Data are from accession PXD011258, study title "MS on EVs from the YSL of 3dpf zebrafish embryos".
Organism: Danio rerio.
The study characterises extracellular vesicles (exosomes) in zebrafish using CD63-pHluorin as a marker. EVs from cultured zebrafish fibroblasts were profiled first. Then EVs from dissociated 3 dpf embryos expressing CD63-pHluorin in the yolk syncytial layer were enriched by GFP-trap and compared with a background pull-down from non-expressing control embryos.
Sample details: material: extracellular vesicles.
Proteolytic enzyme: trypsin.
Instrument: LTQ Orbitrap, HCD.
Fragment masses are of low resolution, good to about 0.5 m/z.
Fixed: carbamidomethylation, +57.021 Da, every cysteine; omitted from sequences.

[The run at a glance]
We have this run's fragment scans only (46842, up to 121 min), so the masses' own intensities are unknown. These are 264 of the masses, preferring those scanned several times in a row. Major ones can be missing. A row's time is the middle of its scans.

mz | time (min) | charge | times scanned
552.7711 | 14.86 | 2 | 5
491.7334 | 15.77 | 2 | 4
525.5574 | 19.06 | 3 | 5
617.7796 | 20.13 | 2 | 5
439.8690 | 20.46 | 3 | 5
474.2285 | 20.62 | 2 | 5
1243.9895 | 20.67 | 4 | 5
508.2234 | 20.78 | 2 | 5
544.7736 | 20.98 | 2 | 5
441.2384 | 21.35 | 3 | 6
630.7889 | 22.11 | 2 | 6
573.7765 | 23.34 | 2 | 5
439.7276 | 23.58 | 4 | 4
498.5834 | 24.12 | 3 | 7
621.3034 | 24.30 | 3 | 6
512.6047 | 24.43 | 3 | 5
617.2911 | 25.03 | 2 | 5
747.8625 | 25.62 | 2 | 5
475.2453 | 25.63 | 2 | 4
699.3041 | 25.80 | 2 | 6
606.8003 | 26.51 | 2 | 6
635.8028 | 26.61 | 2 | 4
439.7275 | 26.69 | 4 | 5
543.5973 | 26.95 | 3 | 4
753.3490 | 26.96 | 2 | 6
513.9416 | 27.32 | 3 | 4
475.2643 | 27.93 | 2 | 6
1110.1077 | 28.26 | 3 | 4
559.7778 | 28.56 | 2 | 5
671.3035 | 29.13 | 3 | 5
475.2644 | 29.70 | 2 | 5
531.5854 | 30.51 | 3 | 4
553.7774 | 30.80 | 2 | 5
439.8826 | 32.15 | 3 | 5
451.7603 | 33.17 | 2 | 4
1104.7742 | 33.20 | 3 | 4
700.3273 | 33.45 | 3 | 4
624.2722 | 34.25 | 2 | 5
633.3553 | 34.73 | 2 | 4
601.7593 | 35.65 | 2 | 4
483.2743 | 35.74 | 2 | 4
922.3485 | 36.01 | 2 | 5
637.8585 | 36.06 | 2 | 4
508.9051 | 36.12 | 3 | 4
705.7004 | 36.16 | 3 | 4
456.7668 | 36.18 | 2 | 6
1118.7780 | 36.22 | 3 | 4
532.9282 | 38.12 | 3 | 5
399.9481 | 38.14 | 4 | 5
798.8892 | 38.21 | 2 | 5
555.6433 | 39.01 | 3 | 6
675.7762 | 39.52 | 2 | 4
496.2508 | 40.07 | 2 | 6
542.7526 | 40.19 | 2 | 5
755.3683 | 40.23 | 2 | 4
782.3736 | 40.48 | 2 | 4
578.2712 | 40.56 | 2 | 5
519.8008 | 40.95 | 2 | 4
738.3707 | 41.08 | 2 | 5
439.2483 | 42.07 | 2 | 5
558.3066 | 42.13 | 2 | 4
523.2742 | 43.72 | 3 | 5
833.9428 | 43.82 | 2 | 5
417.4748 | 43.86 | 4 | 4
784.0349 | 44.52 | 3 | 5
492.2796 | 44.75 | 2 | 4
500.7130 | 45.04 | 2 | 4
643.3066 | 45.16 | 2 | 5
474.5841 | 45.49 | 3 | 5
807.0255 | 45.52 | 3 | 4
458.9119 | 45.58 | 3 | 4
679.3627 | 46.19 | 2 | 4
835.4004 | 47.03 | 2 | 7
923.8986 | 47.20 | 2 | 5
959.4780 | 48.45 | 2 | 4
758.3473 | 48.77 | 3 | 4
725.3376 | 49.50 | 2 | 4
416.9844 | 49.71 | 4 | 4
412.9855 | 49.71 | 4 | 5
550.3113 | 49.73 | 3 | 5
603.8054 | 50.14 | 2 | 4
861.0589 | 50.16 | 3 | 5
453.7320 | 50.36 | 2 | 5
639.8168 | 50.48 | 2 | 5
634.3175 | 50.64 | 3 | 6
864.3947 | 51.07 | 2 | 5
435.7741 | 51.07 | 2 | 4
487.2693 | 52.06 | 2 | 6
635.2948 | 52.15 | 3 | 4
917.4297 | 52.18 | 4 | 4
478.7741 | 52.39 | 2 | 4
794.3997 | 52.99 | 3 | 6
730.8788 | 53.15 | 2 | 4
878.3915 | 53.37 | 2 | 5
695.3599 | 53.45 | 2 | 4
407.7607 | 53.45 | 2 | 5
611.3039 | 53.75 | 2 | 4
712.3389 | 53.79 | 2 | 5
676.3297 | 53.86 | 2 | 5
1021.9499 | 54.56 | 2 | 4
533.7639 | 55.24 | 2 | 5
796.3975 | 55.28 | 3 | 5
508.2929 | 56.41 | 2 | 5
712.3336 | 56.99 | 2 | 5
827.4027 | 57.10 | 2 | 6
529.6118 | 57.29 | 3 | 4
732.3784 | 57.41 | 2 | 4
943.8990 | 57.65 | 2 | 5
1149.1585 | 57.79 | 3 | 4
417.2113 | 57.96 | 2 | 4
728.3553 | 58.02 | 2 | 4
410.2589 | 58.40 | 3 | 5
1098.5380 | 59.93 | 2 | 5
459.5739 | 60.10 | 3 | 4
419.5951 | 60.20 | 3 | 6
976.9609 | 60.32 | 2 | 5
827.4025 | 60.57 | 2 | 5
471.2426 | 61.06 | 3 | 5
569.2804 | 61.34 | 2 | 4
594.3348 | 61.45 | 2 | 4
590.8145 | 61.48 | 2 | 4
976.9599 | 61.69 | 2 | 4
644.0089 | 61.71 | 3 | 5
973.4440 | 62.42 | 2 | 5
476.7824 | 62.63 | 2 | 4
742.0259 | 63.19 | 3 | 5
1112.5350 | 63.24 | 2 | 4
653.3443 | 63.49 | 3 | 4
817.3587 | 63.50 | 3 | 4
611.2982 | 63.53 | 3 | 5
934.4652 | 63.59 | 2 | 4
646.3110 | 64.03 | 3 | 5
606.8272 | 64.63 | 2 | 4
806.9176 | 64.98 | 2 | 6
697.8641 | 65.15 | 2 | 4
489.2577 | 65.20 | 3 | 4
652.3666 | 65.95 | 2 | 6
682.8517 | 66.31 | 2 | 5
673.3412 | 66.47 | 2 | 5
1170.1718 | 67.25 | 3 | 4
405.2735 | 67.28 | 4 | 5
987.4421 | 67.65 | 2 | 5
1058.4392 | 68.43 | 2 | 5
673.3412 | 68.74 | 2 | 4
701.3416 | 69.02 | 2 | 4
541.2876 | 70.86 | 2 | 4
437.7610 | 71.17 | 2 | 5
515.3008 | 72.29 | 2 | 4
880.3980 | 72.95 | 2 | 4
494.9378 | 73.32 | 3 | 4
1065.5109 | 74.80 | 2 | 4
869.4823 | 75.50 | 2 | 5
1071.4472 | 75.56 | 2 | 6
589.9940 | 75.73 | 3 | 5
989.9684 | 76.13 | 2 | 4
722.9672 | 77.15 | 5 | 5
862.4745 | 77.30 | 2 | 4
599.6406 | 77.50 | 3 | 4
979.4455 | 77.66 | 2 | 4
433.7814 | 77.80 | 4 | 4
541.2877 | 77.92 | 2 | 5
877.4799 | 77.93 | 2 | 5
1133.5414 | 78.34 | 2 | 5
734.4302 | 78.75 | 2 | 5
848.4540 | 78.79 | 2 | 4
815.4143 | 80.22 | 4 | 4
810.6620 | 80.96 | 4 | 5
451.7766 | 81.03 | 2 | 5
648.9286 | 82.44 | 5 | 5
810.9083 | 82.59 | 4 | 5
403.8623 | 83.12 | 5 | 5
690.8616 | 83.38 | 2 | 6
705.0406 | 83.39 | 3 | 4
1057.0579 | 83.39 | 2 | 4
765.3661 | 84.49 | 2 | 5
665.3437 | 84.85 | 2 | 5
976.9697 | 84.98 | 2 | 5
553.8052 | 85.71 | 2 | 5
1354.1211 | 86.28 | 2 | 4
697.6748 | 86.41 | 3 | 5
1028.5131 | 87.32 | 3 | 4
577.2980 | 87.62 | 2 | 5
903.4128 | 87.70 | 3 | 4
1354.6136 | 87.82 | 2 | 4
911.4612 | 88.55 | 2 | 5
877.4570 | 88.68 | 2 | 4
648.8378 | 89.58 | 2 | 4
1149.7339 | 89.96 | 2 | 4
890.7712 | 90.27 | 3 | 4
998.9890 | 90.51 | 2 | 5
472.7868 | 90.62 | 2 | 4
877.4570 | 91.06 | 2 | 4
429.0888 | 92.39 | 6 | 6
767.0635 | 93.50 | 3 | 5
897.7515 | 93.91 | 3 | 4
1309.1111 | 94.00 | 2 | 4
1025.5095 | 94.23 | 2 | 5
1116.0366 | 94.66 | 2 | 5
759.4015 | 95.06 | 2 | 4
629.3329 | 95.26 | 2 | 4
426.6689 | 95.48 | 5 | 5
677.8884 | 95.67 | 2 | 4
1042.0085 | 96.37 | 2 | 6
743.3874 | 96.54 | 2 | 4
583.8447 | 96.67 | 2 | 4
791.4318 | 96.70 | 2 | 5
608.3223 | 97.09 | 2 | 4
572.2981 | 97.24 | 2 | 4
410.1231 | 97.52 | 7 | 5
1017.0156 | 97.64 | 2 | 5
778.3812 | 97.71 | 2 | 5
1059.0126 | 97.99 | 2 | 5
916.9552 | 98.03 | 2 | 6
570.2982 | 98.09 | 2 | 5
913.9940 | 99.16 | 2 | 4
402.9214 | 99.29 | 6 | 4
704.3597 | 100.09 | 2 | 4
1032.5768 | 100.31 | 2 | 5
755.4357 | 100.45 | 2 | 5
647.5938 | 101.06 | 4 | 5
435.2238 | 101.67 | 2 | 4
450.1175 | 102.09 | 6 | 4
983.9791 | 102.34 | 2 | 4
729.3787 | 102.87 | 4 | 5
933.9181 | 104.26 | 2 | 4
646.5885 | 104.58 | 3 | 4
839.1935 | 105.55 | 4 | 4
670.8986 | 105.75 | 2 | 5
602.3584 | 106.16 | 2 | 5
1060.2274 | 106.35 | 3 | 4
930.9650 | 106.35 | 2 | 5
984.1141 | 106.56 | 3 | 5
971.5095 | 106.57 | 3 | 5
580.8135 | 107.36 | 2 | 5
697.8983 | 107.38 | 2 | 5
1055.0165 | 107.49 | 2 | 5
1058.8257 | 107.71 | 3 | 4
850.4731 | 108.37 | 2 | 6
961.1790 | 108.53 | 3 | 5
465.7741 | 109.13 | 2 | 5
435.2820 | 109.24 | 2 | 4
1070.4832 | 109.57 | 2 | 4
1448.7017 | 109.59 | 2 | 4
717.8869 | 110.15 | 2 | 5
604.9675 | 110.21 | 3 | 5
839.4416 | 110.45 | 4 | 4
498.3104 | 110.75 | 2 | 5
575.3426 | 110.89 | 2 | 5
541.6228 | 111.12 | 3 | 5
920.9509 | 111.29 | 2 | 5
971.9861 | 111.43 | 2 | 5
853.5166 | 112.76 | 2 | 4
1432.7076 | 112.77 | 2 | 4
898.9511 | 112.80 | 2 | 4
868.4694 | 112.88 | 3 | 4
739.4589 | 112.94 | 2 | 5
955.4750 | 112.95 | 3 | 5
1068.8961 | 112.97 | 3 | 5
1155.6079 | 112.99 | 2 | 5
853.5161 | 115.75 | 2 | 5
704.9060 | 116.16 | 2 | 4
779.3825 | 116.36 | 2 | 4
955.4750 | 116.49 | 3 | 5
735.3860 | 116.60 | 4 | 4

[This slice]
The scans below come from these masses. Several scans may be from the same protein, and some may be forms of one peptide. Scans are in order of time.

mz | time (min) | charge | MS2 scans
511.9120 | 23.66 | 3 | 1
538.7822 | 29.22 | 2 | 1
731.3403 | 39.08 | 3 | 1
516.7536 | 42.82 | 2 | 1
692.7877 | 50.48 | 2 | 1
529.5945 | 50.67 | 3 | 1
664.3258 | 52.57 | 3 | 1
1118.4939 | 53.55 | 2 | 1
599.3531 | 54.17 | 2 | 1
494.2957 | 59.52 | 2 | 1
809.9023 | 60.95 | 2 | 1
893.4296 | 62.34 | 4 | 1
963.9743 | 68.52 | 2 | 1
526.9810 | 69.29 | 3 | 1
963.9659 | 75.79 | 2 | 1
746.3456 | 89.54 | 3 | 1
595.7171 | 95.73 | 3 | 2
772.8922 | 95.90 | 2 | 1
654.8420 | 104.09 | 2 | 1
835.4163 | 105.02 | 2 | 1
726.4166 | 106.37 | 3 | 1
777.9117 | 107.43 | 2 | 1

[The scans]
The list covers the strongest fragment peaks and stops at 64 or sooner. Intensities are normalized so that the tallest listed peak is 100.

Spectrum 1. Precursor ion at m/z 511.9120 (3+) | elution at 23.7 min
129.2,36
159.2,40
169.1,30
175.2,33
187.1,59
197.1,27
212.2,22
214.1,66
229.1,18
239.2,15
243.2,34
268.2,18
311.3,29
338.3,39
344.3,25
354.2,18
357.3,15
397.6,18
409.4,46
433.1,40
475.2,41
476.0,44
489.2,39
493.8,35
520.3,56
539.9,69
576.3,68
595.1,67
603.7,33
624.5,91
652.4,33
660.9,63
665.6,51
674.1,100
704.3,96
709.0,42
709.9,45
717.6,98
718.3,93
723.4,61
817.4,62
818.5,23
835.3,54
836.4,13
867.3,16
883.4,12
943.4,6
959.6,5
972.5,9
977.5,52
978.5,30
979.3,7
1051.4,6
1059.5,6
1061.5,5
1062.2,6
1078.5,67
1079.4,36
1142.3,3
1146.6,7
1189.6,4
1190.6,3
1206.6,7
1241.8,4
Fragment assignments: y1 (175.2); b2-NH3 (197.1); b2 (214.1); y2 (338.3); y6^2 (409.4); y3 (475.2); y7^2 (489.2); y8^2 (539.9); y4 (576.3); y9^2 (603.7); y10^2 (660.9); y5 (704.3); y11^2 (718.3); y6 (817.4); y6 M+1 (818.5); y7-H2O (959.6); y7 (977.5); y7 M+1 (978.5); b9 (1059.5); y8-NH3 (1061.5); y8 (1078.5); y8 M+1 (1079.4); y9-NH3 (1189.6); y9 (1206.6)
Peptide candidates:
* VNNQTCIQTHYR, very strong
Source protein: Titin isoform X1 (ttn.2, A0AC58GHF7)

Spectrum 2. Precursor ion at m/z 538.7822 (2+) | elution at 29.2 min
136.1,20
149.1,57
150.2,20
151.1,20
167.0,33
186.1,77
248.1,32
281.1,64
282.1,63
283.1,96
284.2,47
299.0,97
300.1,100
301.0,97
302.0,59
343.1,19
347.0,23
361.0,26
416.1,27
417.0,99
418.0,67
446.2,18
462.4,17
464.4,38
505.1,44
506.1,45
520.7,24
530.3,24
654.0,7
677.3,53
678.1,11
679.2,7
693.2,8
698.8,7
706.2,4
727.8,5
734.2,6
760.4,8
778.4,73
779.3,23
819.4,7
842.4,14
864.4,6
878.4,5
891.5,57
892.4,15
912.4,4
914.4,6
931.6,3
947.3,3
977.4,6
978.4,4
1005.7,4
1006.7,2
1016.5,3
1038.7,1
Fragment assignments: b2 (186.1); y2 (248.1); b3-H2O (281.1); b3 (299.0); y4-H2O or y8^2 (446.2); y4 (464.4); y6 (677.3); y6 M+1 (678.1); y7-H2O (760.4); y7 (778.4); y7 M+1 (779.3); y8 (891.5); y8 M+1 (892.4); b9-H2O (912.4)
Peptide candidates:
* ANLTNVTDTK, very strong
Source protein: Titin isoform X1 (ttn.2, A0AC58GHF7)

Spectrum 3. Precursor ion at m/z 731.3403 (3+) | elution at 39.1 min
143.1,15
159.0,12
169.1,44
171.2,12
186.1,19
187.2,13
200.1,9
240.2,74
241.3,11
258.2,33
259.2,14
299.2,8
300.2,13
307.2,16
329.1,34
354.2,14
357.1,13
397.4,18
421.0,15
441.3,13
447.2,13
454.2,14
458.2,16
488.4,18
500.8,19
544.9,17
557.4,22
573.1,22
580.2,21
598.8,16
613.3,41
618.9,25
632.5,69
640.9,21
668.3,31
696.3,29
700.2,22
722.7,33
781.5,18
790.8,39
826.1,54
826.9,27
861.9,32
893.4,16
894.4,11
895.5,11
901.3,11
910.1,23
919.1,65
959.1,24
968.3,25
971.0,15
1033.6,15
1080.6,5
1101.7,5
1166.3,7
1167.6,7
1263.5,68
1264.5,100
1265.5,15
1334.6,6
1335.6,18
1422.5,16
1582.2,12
Fragment assignments: a2 (159.0); b2-H2O (169.1); b3-H2O (240.2); b3 (258.2); y2 (307.2); b4 (357.1); y7^2 (447.2); b5-NH3 (454.2); b13^2 (557.4); b7 (613.3); y11^2 (632.5); y12^2 (668.3); y15-H2O^2 (781.5); y15^2 (790.8); y16^2 (826.1); y7 (893.4); y7 M+1 (894.4); y19-H2O^2 (959.1); y19^2 (968.3); y10 (1166.3); y11 (1263.5); y12 (1334.6)
Peptide candidates:
* VSAVNAAGTSAPSDASQYAHCK, strong
Source protein: Titin isoform X1 (ttn.2, A0AC58GHF7)

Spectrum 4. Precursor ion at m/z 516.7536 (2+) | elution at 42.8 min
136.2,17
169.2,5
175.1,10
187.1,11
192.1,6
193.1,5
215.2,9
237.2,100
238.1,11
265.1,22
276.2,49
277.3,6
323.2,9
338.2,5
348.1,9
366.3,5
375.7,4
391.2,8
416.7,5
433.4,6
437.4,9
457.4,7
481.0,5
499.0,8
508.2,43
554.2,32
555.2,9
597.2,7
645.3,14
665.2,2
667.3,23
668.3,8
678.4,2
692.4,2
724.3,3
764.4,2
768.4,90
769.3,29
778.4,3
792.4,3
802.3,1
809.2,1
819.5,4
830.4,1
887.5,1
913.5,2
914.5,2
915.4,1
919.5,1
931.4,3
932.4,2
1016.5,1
Fragment assignments: Y immonium (136.2); y1 (175.1); a2 (237.2); b2 (265.1); y2 (276.2); a3 (338.2); b3-H2O (348.1); b3 (366.3); y6-H2O^2 (375.7); y3 (391.2); p-H2O^2 (508.2); y4 (554.2); y4 M+1 (555.2); y5 (667.3); y5 M+1 (668.3); y6 (768.4); y6 M+1 (769.3); y7-H2O (913.5); y7 (931.4); y7 M+1 (932.4)
Peptide candidates:
* TYTIYDTR, very strong
Source protein: Titin isoform X1 (ttn.2, A0AC58GHF7)

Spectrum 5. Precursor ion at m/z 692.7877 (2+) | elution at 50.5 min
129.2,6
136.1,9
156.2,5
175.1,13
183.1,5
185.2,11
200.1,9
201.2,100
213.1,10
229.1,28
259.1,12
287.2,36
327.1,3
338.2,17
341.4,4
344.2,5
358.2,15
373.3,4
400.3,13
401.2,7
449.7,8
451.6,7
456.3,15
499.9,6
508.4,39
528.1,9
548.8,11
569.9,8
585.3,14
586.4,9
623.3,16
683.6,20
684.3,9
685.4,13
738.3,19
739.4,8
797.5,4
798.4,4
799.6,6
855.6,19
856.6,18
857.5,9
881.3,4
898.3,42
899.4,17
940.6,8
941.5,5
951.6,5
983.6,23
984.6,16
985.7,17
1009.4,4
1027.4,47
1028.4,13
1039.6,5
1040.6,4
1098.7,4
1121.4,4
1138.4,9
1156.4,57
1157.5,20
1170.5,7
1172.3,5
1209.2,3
Fragment assignments: Y immonium (136.1); y1 (175.1); a2 (201.2); b2 (229.1); y2 (338.2); b3 (358.2); y7^2 (449.7); y4 (508.4); y5 (623.3); p-H2O^2 (683.6); y6 (738.3); y6 M+1 (739.4); y7-NH3 (881.3); y7 (898.3); y7 M+1 (899.4); y8-H2O (1009.4); y8 (1027.4); y8 M+1 (1028.4); y9-H2O (1138.4); y9 (1156.4); y9 M+1 (1157.5)
Peptide candidates:
* DIEECDDGLYR, very strong
Source protein: Titin isoform X1 (ttn.2, A0AC58GHF7)

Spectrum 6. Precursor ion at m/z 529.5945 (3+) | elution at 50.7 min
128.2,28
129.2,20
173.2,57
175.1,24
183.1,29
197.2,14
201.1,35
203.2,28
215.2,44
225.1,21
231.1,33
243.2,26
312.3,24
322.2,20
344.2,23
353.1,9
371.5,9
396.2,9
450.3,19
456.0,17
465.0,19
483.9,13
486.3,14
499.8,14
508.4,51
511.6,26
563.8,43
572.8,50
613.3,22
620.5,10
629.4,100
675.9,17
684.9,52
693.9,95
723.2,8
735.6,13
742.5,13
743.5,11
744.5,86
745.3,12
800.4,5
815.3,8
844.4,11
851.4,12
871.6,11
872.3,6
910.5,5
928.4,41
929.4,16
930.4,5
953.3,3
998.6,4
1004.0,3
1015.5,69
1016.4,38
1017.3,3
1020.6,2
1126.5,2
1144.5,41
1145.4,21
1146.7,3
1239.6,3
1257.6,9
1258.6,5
Fragment assignments: a2 (173.2); y1 (175.1); b2-H2O (183.1); b2 (201.1); y2 (322.2); y3 (450.3); y7^2 (465.0); y8^2 (508.4); y9-H2O^2 (563.8); y9^2 (572.8); y4 (613.3); y10-H2O^2 (620.5); y10^2 (629.4); y11^2 (693.9); y5 (742.5); y12^2 (744.5); y7-H2O (910.5); y7 (928.4); y7 M+1 (929.4); y8 (1015.5); y8 M+1 (1016.4); y9-H2O (1126.5); y9 (1144.5); y9 M+1 (1145.4); y10-H2O (1239.6); y10 (1257.6); y10 M+1 (1258.6)
Peptide candidates:
* VTELESGEEYKFR, very strong
Source protein: Titin isoform X1 (ttn.2, A0AC58GHF7)

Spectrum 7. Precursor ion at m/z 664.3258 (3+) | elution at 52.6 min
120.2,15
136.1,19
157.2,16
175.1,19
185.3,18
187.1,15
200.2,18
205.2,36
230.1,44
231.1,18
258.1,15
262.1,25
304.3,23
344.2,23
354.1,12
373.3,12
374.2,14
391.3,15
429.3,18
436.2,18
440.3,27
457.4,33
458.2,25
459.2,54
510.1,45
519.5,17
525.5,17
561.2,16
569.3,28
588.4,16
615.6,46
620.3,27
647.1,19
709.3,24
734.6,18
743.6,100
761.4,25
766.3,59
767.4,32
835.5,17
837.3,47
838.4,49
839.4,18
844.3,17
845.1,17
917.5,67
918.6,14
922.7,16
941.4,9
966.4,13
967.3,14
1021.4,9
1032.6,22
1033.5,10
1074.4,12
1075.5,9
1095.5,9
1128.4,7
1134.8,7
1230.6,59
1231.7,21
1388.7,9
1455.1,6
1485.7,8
Fragment assignments: F immonium (120.2); b2-H2O (187.1); b2 (205.2); y2 (262.1); b3 (304.3); y3-NH3 or b4-NH3 (374.2); y3 or b4 (391.3); y8^2 (459.2); y4 (519.5); y18^3 or y11^2 (615.6); y5 (620.3); y14^2 (743.6); b8 (761.4); y16-H2O^2 (835.5); y16^2 (844.3); y8 (917.5); y8 M+1 (918.6); y18^2 (922.7); b10-H2O (941.4); y9 (1032.6); y9 M+1 (1033.5); b11 (1074.4); b11 M+1 (1075.5); y11 (1230.6); y11 M+1 (1231.7); y13 (1388.7); y14 (1485.7)
Peptide candidates:
* FGVSDPSAPTDPVTTKEDK, very strong
Source protein: Titin isoform X1 (ttn.2, A0AC58GHF7)

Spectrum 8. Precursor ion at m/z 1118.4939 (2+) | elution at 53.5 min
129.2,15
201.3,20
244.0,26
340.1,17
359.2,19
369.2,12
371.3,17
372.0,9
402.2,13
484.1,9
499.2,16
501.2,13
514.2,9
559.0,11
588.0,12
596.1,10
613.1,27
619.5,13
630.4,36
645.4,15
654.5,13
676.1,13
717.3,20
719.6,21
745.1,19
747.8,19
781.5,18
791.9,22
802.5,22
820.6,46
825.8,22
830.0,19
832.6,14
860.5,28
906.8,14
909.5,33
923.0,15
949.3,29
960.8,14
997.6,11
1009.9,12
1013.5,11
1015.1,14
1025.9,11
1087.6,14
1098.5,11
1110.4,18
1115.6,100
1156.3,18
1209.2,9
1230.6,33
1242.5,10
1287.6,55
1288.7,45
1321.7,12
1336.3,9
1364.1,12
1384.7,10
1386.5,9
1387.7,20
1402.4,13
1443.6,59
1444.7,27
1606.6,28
Fragment assignments: a4 (359.2); b4-H2O (369.2); y3 (371.3); b5-NH3 (484.1); y4 (499.2); b5 (501.2); b6-NH3 (613.1); b6 (630.4); b9 (949.3); y9-NH3 (1098.5); y9 (1115.6); y10 (1230.6); y11 (1287.6); y11 M+1 (1288.7); y12 (1386.5); y13 (1443.6); y13 M+1 (1444.7); y14 (1606.6)
Peptide candidates:
* VSAENEYGVGDPCETEQPVR, very strong
Source protein: Titin isoform X1 (ttn.2, A0AC58GHF7)

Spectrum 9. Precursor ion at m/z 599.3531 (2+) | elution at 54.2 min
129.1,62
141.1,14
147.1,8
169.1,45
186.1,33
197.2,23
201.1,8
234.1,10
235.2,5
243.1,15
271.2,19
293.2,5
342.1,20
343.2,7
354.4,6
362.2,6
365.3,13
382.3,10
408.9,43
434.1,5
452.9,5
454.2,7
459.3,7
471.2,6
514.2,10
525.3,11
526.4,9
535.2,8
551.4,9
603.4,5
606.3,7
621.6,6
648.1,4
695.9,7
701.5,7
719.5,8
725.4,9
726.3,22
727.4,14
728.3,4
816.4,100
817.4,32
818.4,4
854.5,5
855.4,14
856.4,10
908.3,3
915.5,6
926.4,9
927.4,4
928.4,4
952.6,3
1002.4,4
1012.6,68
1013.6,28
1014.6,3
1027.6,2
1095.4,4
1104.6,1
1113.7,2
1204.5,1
Fragment assignments: y1-H2O (129.1); y1 (147.1); b2-NH3 (169.1); b2 (186.1); a4 (354.4); b4-NH3 (365.3); b4 (382.3); y7^2 (408.9); y3 (434.1); y4 (535.2); y5 (606.3); y6-H2O (701.5); y6 (719.5); y7 (816.4); y7 M+1 (817.4); y8 (915.5); y9 (1012.6); y9 M+1 (1013.6)
Peptide candidates:
* GKPVPLATWTK, very strong
Source protein: Titin isoform X1 (ttn.2, A0AC58GHF7)

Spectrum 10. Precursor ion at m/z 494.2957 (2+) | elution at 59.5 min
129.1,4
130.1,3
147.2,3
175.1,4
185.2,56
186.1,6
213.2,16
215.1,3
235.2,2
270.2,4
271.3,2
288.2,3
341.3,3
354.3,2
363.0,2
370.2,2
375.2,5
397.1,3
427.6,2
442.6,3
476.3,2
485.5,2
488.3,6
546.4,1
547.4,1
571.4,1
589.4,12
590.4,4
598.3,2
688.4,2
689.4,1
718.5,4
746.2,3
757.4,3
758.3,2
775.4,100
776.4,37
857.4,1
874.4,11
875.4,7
Fragment assignments: y1 (175.1); a2 (185.2); b2 (213.2); y2 (288.2); y3 (375.2); y4 (488.3); y5-H2O (571.4); y5 (589.4); y5 M+1 (590.4); y6 (718.5); y7-H2O (757.4); y7 (775.4); y7 M+1 (776.4); y8 (874.4); y8 M+1 (875.4)
Peptide candidates:
* LVGETISIR, very strong
Source protein: Titin isoform X1 (ttn.2, A0AC58GHF7)

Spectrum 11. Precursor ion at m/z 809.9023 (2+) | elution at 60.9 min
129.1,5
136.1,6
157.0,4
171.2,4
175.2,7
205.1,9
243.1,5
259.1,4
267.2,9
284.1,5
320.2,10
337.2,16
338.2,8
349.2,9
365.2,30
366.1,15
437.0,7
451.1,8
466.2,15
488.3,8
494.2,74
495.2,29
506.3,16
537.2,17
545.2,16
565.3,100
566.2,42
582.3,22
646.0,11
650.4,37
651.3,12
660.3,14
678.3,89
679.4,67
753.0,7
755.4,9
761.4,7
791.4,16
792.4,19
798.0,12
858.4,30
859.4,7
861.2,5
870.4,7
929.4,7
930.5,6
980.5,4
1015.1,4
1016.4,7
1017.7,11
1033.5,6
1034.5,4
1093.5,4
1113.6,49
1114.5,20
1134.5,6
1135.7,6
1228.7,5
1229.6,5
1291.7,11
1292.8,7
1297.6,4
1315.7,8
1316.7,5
Against scan 7, the neutral mass is about 372.17 Da lighter. The peaks in common include scan 7's b2. Moved by the same mass: that scan's y8 to 545.2 (y5 here), y9 to 660.3 (y6 here), y11 to 858.4 (y8 here), y13 to 1016.4 (y10 here), y14 to 1113.6 (y11 here).
Fragment assignments: y1-H2O (129.1); b2 (205.1); y3 (349.2); b5-H2O (488.3); b5 (506.3); y5 (545.2); y6 (660.3); y8 (858.4); y8 M+1 (859.4); y9 (929.4); y10 (1016.4); y11 (1113.6); y11 M+1 (1114.5); y12 (1228.7); y12 M+1 (1229.6); y13-H2O (1297.6); y13 (1315.7); y13 M+1 (1316.7)
Peptide candidates:
* FGVSDPSAPTDPVTTK, strong
Source protein: Titin isoform X1 (ttn.2, A0AC58GHF7)

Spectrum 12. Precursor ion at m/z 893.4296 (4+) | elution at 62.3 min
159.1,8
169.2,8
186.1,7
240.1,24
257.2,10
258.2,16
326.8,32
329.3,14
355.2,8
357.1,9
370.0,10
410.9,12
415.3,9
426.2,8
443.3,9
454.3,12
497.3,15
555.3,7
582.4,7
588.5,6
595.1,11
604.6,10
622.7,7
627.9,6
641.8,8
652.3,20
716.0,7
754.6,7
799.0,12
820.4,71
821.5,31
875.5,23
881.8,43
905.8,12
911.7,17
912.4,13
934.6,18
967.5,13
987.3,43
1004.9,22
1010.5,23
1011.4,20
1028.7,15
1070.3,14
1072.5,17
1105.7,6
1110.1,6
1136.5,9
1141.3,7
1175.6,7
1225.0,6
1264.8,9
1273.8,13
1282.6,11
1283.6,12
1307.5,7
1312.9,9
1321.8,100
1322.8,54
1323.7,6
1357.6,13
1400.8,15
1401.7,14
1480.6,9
Relative to scan 3, the neutral mass is about 1378.69 Da heavier. Shared peaks include that scan's b3 and b4. Moved by the same mass, divided by the ion's charge: scan 3's y11^2 to 1321.8 (y24^2 here), y12^2 to 1357.6 (y25^2 here).
Fragment assignments: a2 (159.1); y3^2 (186.1); b3-H2O (240.1); b3 (258.2); y6^2 (326.8); a4 (329.3); b4 (357.1); y8^2 (410.9); a5 (443.3); b5-NH3 (454.3); y5 (555.3); b7-H2O (595.1); y12^2 (641.8); y6 (652.3); y8 (820.4); y8 M+1 (821.5); y24^3 (881.8); b11-NH3 or y16^2 (912.4); y28^3 (987.3); y29^3 (1010.5); y31^3 (1072.5); y12 (1282.6); y24^2 (1321.8); y25^2 (1357.6); y26^2 (1400.8)
Peptide candidates:
* VSAVNAAGTSAPSDASQYAHCKDPTYTPAPPSVPR, strong
Source protein: Titin isoform X1 (ttn.2, A0AC58GHF7)

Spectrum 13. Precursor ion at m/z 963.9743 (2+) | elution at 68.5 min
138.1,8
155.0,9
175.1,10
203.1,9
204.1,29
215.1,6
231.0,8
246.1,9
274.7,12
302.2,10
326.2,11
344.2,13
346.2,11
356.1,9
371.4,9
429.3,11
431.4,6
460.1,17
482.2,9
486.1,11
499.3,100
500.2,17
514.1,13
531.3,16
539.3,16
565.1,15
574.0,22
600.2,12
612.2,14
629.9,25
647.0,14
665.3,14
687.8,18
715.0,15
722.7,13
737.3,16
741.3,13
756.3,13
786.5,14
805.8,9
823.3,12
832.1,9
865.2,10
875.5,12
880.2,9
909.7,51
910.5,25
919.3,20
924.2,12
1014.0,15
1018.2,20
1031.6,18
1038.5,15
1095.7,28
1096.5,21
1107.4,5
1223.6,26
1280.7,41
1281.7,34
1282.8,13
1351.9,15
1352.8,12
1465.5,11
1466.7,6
Fragment assignments: a2 (203.1); b2 (231.0); y2 (246.1); b3 (302.2); y5 (499.3); y5 M+1 (500.2); y6 or y13^2 (612.2); b6 (647.0); y7 (741.3); y9 (909.7); b11 (1018.2); y10 (1038.5); y11 (1095.7); y11 M+1 (1096.5); y13 (1223.6); y14 (1280.7); y14 M+1 (1281.7); y15 (1351.9); y15 M+1 (1352.8)
Peptide candidates:
* VMACNAGGAGEPAEIPGVVK, very strong
Source protein: Titin isoform X1 (ttn.2, A0AC58GHF7)

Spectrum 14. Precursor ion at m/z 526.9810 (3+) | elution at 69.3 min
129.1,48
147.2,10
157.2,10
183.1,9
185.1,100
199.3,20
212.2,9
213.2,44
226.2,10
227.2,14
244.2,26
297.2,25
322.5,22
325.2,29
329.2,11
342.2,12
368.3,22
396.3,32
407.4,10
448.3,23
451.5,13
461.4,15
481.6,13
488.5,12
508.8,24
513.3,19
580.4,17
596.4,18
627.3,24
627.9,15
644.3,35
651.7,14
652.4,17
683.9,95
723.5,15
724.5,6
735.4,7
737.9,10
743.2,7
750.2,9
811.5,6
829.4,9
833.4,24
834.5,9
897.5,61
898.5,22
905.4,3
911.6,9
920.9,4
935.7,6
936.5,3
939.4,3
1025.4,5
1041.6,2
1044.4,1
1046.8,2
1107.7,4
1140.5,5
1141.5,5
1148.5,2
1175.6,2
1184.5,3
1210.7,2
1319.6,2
Fragment assignments: y1-H2O (129.1); y1 (147.2); a2 (185.1); b2 (213.2); y4 (448.3); y10^2 (513.3); y12^2 or y6-NH3 (627.3); y6 (644.3); y13^2 (683.9); y7 (743.2); y9 (897.5); y9 M+1 (898.5); b9 (935.7); b9 M+1 (936.5); y10 (1025.4); y11 (1140.5)
Peptide candidates:
* VIILDKPGVPVGPM(+15.99)K, strong
* VIILDKPGVPVGM(+15.99)PK, very weak
The peaks leave doubt about the order of one residue pair.
Source protein: Titin isoform X1 (ttn.2, A0AC58GHF7)

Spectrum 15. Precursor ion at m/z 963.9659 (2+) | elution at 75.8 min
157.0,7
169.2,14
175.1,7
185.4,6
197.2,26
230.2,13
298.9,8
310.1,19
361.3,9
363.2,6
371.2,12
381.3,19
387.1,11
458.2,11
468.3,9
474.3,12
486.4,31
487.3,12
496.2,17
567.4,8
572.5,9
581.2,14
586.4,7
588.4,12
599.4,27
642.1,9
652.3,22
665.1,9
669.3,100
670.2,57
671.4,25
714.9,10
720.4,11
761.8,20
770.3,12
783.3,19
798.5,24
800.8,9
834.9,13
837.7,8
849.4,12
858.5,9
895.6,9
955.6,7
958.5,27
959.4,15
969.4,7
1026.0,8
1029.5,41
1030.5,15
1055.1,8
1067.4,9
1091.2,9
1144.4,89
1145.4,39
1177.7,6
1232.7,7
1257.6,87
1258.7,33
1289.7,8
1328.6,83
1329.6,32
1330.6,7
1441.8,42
Fragment assignments: y3 (361.3); b4 (387.1); a5 or y4-NH3 (458.2); b5-H2O (468.3); b5 (486.4); b5 M+1 (487.3); y5 or y10^2 (572.5); b6-H2O (581.2); b6 (599.4); b7-H2O or y6-NH3 (652.3); y12^2 (665.1); y6 (669.3); b8 (783.3); y7 (798.5); y8 (958.5); y8 M+1 (959.4); b10 (969.4); y9 (1029.5); y9 M+1 (1030.5); y10 (1144.4); y10 M+1 (1145.4); y11 (1257.6); y12 (1328.6); y12 M+1 (1329.6); y13 (1441.8)
Peptide candidates:
* SSDPVLAIDACEPPNSVR, very strong
Source protein: Titin isoform X1 (ttn.2, A0AC58GHF7)

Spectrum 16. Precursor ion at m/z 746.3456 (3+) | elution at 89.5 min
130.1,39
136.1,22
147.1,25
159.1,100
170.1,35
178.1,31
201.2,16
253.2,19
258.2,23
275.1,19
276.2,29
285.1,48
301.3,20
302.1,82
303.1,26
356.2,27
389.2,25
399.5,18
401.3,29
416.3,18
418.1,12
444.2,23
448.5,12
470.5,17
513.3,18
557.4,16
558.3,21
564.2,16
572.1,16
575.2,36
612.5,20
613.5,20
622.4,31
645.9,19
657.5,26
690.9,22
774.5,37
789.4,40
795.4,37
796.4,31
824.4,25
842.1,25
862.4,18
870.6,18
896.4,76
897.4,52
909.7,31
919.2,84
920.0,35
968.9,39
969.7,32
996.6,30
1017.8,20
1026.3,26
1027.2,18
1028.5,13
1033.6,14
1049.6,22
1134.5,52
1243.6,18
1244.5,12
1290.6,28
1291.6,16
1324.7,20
Fragment assignments: y1-NH3 (130.1); Y immonium (136.1); y1 (147.1); W immonium (159.1); y2-H2O (258.2); y2 (276.2); b2 (302.1); y3 (389.2); b3 (401.3); y4 (575.2); y14^2 (789.4); y6 (795.4); y15^2 (870.6); y7 (896.4); y7 M+1 (897.4); y16^2 (919.2); y17^2 (968.9); y18^2 (1026.3); y12 (1324.7)
Peptide candidates:
* WDVPYHDGGSQVTGYWIEK, very strong
Source protein: Titin isoform X1 (ttn.2, A0AC58GHF7)

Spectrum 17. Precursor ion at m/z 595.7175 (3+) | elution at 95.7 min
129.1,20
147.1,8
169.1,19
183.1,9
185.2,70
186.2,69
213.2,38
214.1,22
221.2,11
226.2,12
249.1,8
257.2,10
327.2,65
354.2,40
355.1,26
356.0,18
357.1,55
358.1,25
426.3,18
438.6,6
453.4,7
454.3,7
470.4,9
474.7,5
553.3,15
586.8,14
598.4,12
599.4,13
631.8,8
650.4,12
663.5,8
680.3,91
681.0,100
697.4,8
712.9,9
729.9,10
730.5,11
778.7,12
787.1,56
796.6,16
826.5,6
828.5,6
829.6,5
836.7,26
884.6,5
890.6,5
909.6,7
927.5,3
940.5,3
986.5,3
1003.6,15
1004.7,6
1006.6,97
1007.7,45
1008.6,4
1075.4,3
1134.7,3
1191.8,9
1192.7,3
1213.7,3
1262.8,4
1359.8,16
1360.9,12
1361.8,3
Fragment assignments: y1-H2O (129.1); y1 (147.1); a2 (185.2); b2 (213.2); b3 (327.2); y3 (357.1); b4 (426.3); y13^3 (454.3); y4 (470.4); y12^2 (631.8); y13^2 (680.3); y6 (697.4); y14^2 (729.9); y15^2 (787.1); y7 (796.6); y16^2 (836.7); y8 (909.6); y9 (1006.6); y9 M+1 (1007.7); y10 (1134.7); y11 (1191.8); y11 M+1 (1192.7); y12 (1262.8); y13 (1359.8); y13 M+1 (1360.9)
Peptide candidates:
* IVNVPAGKPIVLNIPIK, very strong
Source protein: Titin isoform X1 (ttn.2, A0AC58GHF7)

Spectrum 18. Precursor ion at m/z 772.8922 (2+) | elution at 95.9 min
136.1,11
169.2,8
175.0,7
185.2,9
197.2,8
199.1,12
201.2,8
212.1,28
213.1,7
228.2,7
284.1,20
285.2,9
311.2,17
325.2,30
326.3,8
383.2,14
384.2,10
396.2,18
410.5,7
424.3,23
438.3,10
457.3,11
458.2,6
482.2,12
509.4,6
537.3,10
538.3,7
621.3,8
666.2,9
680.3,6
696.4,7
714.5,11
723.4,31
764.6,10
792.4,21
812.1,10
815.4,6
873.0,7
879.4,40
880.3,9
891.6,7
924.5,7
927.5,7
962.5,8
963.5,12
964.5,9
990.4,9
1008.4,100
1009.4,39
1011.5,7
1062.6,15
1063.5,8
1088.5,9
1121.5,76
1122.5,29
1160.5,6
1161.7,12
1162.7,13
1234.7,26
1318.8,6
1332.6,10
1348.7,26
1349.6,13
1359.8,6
Fragment assignments: Y immonium (136.1); a2 (169.2); y1 (175.0); b2 (197.2); b3 (311.2); a4 (396.2); b4 (424.3); a5 (509.4); b5 (537.3); y12-H2O^2 (714.5); y12^2 (723.4); y6 (792.4); y7 (879.4); y7 M+1 (880.3); y8-H2O (990.4); y8 (1008.4); y8 M+1 (1009.4); y9 (1121.5); y9 M+1 (1122.5); y10 (1234.7); y11 (1348.7); y11 M+1 (1349.6)
Peptide candidates:
* VPNLIESSGYYFR, very strong
Source protein: Titin isoform X1 (ttn.2, A0AC58GHF7)

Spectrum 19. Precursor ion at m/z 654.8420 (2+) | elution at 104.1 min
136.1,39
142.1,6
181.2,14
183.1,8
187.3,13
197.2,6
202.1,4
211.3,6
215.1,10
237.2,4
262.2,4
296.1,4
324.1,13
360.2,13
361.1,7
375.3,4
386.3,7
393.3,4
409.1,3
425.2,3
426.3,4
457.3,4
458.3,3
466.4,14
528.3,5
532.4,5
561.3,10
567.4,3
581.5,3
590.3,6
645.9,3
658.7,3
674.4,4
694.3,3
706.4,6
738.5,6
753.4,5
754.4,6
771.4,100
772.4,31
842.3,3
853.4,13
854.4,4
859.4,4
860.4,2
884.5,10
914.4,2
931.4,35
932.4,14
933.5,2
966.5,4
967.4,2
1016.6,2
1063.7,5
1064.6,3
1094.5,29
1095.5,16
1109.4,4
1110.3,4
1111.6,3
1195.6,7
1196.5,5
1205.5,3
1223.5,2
Fragment assignments: Y immonium (136.1); a2 (187.3); b2-H2O (197.2); b2 (215.1); b3-H2O (360.2); y6^2 (386.3); y7^2 (466.4); y4 (561.3); p-H2O^2 (645.9); y5 (674.4); y6-H2O (753.4); y6-NH3 (754.4); y6 (771.4); y6 M+1 (772.4); y7-NH3 (914.4); y7 (931.4); y7 M+1 (932.4); y8 (1094.5); y8 M+1 (1095.5); y9 (1195.6); y9 M+1 (1196.5)
Peptide candidates:
* LTYCPLSLWR, very strong
Source protein: Putative lipid scramblase CLPTM1 (clptm1, Q6DEL2)

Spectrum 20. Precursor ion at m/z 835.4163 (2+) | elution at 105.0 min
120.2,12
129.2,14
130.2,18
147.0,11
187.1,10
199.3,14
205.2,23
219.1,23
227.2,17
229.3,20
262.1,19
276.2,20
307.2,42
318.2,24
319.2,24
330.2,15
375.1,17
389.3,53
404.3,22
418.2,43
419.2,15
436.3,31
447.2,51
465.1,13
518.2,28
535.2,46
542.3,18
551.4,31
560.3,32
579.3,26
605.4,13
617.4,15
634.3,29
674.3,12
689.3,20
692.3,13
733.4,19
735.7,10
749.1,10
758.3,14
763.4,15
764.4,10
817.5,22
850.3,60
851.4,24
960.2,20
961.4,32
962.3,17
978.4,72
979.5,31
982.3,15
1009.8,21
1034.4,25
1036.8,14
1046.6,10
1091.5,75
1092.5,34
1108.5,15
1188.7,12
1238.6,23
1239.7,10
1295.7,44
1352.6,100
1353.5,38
Fragment assignments: y1-H2O (129.2); y1 (147.0); b2-H2O (187.1); b2 (205.2); y2 (307.2); b3 (318.2); b4 (375.1); a5 (404.3); y3-H2O (418.2); y3-H2O M+1 (419.2); y3 (436.3); y4-NH3 (518.2); y4 (535.2); b6 (579.3); y5 (634.3); b7-H2O (674.3); b7 (692.3); y13^2 (733.4); y6 (763.4); y6 M+1 (764.4); y7 (850.3); y7 M+1 (851.4); y8-NH3 (961.4); y8-NH3 M+1 (962.3); y8 (978.4); y8 M+1 (979.5); y9 (1091.5); y9 M+1 (1092.5); y10 (1238.6); y10 M+1 (1239.7); y11 (1295.7); y12 (1352.6); y12 M+1 (1353.5)
Peptide candidates:
* FGIGGFLQSEVVECK, very strong
Source protein: Titin isoform X1 (ttn.2, A0AC58GHF7)

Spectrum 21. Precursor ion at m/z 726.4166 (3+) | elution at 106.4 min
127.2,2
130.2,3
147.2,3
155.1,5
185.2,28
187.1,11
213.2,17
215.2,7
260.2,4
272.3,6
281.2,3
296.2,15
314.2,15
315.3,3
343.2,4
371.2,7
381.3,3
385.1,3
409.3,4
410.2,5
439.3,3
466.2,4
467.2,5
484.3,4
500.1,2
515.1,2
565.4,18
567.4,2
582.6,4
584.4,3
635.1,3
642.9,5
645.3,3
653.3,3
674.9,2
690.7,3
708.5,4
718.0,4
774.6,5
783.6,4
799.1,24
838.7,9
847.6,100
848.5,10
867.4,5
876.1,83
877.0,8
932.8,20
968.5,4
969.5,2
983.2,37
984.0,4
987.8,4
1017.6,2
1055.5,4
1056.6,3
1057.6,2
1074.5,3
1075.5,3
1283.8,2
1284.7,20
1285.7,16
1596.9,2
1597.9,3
Fragment assignments: y1-NH3 (130.2); y1 (147.2); a2 (185.2); b2 (213.2); y2 (260.2); b3-H2O (296.2); b3 (314.2); y3-H2O (371.2); b4-H2O (409.3); b5 (484.3); y15^3 (565.4); y11^2 (642.9); y14^2 (799.1); y15-H2O^2 (838.7); y15^2 (847.6); y16^2 (876.1); y17^2 (932.8); y18^2 (983.2); y8 (1017.6); y9 (1074.5); y11 (1284.7); y11 M+1 (1285.7); y14 (1596.9)
Peptide candidates:
* VITLGPPSQPIGPIRFDEIK, very strong
Source protein: Titin isoform X1 (ttn.2, A0AC58GHF7)

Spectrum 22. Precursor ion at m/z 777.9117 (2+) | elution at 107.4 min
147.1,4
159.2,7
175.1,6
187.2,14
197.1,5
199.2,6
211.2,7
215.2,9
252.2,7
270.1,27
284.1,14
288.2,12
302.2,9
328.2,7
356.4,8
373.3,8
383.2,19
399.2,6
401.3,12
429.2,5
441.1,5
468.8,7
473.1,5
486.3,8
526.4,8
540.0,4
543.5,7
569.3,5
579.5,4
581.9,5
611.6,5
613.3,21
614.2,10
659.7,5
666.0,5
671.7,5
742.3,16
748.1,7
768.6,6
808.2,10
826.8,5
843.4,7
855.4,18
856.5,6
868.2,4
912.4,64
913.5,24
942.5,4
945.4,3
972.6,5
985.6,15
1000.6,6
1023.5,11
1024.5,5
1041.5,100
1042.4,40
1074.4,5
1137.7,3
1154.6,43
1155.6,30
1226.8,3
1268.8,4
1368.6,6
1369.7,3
Fragment assignments: a2 (159.2); y1 (175.1); b2 (187.2); b3-H2O (270.1); b3 (288.2); a4 (373.3); b4-H2O (383.2); b4 (401.3); a5 (486.3); y4 (613.3); y4 M+1 (614.2); y5 (742.3); y6 (855.4); y6 M+1 (856.5); y7 (912.4); y7 M+1 (913.5); b9 (942.5); y8-H2O (1023.5); y8 (1041.5); y8 M+1 (1042.4); y9 (1154.6); y9 M+1 (1155.6)
Peptide candidates:
* VSTLIEGLEYQFR, very strong
Source protein: Titin isoform X1 (ttn.2, A0AC58GHF7)

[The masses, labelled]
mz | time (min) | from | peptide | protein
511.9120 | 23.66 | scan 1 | VNNQTCIQTHYR | ttn.2
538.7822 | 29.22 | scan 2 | ANLTNVTDTK | ttn.2
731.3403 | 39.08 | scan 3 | VSAVNAAGTSAPSDASQYAHCK | ttn.2
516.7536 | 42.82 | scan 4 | TYTIYDTR | ttn.2
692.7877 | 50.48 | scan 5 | DIEECDDGLYR | ttn.2
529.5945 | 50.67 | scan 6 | VTELESGEEYKFR | ttn.2
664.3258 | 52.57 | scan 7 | FGVSDPSAPTDPVTTKEDK | ttn.2
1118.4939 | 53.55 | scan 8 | VSAENEYGVGDPCETEQPVR | ttn.2
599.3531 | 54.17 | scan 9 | GKPVPLATWTK | ttn.2
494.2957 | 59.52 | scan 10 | LVGETISIR | ttn.2
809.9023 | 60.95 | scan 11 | FGVSDPSAPTDPVTTK | ttn.2
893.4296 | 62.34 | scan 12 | VSAVNAAGTSAPSDASQYAHCKDPTYTPAPPSVPR | ttn.2
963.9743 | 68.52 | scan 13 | VMACNAGGAGEPAEIPGVVK | ttn.2
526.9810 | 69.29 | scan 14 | VIILDKPGVPVGPM(+15.99)K | ttn.2
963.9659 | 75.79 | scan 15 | SSDPVLAIDACEPPNSVR | ttn.2
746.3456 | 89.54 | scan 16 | WDVPYHDGGSQVTGYWIEK | ttn.2
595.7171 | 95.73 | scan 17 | IVNVPAGKPIVLNIPIK | ttn.2
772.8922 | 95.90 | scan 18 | VPNLIESSGYYFR | ttn.2
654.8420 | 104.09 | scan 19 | LTYCPLSLWR | clptm1
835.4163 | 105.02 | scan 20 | FGIGGFLQSEVVECK | ttn.2
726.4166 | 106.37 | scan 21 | VITLGPPSQPIGPIRFDEIK | ttn.2
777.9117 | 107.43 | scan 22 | VSTLIEGLEYQFR | ttn.2

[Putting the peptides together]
- Scans 1, 2, 3, 4, 5, 6, 7, 8, 9, 10, 11, 12, 13, 14, 15, 16, 17, 18, 20, 21 and 22: 21 peptides of Titin isoform X1 (ttn.2, A0AC58GHF7). These scans cover residues 25456-25473, 25515-25524, 26137-26156, 26349-26368, 26998-27022, 27078-27088, 27556-27574, 27597-27609, 27747-27755, 27988-27995, 28011-28045, 28442-28458, 28522-28536, 28608-28622, 28803-28822, 29481-29493, 29895-29913 and 30325-30335 of its 31820 residues.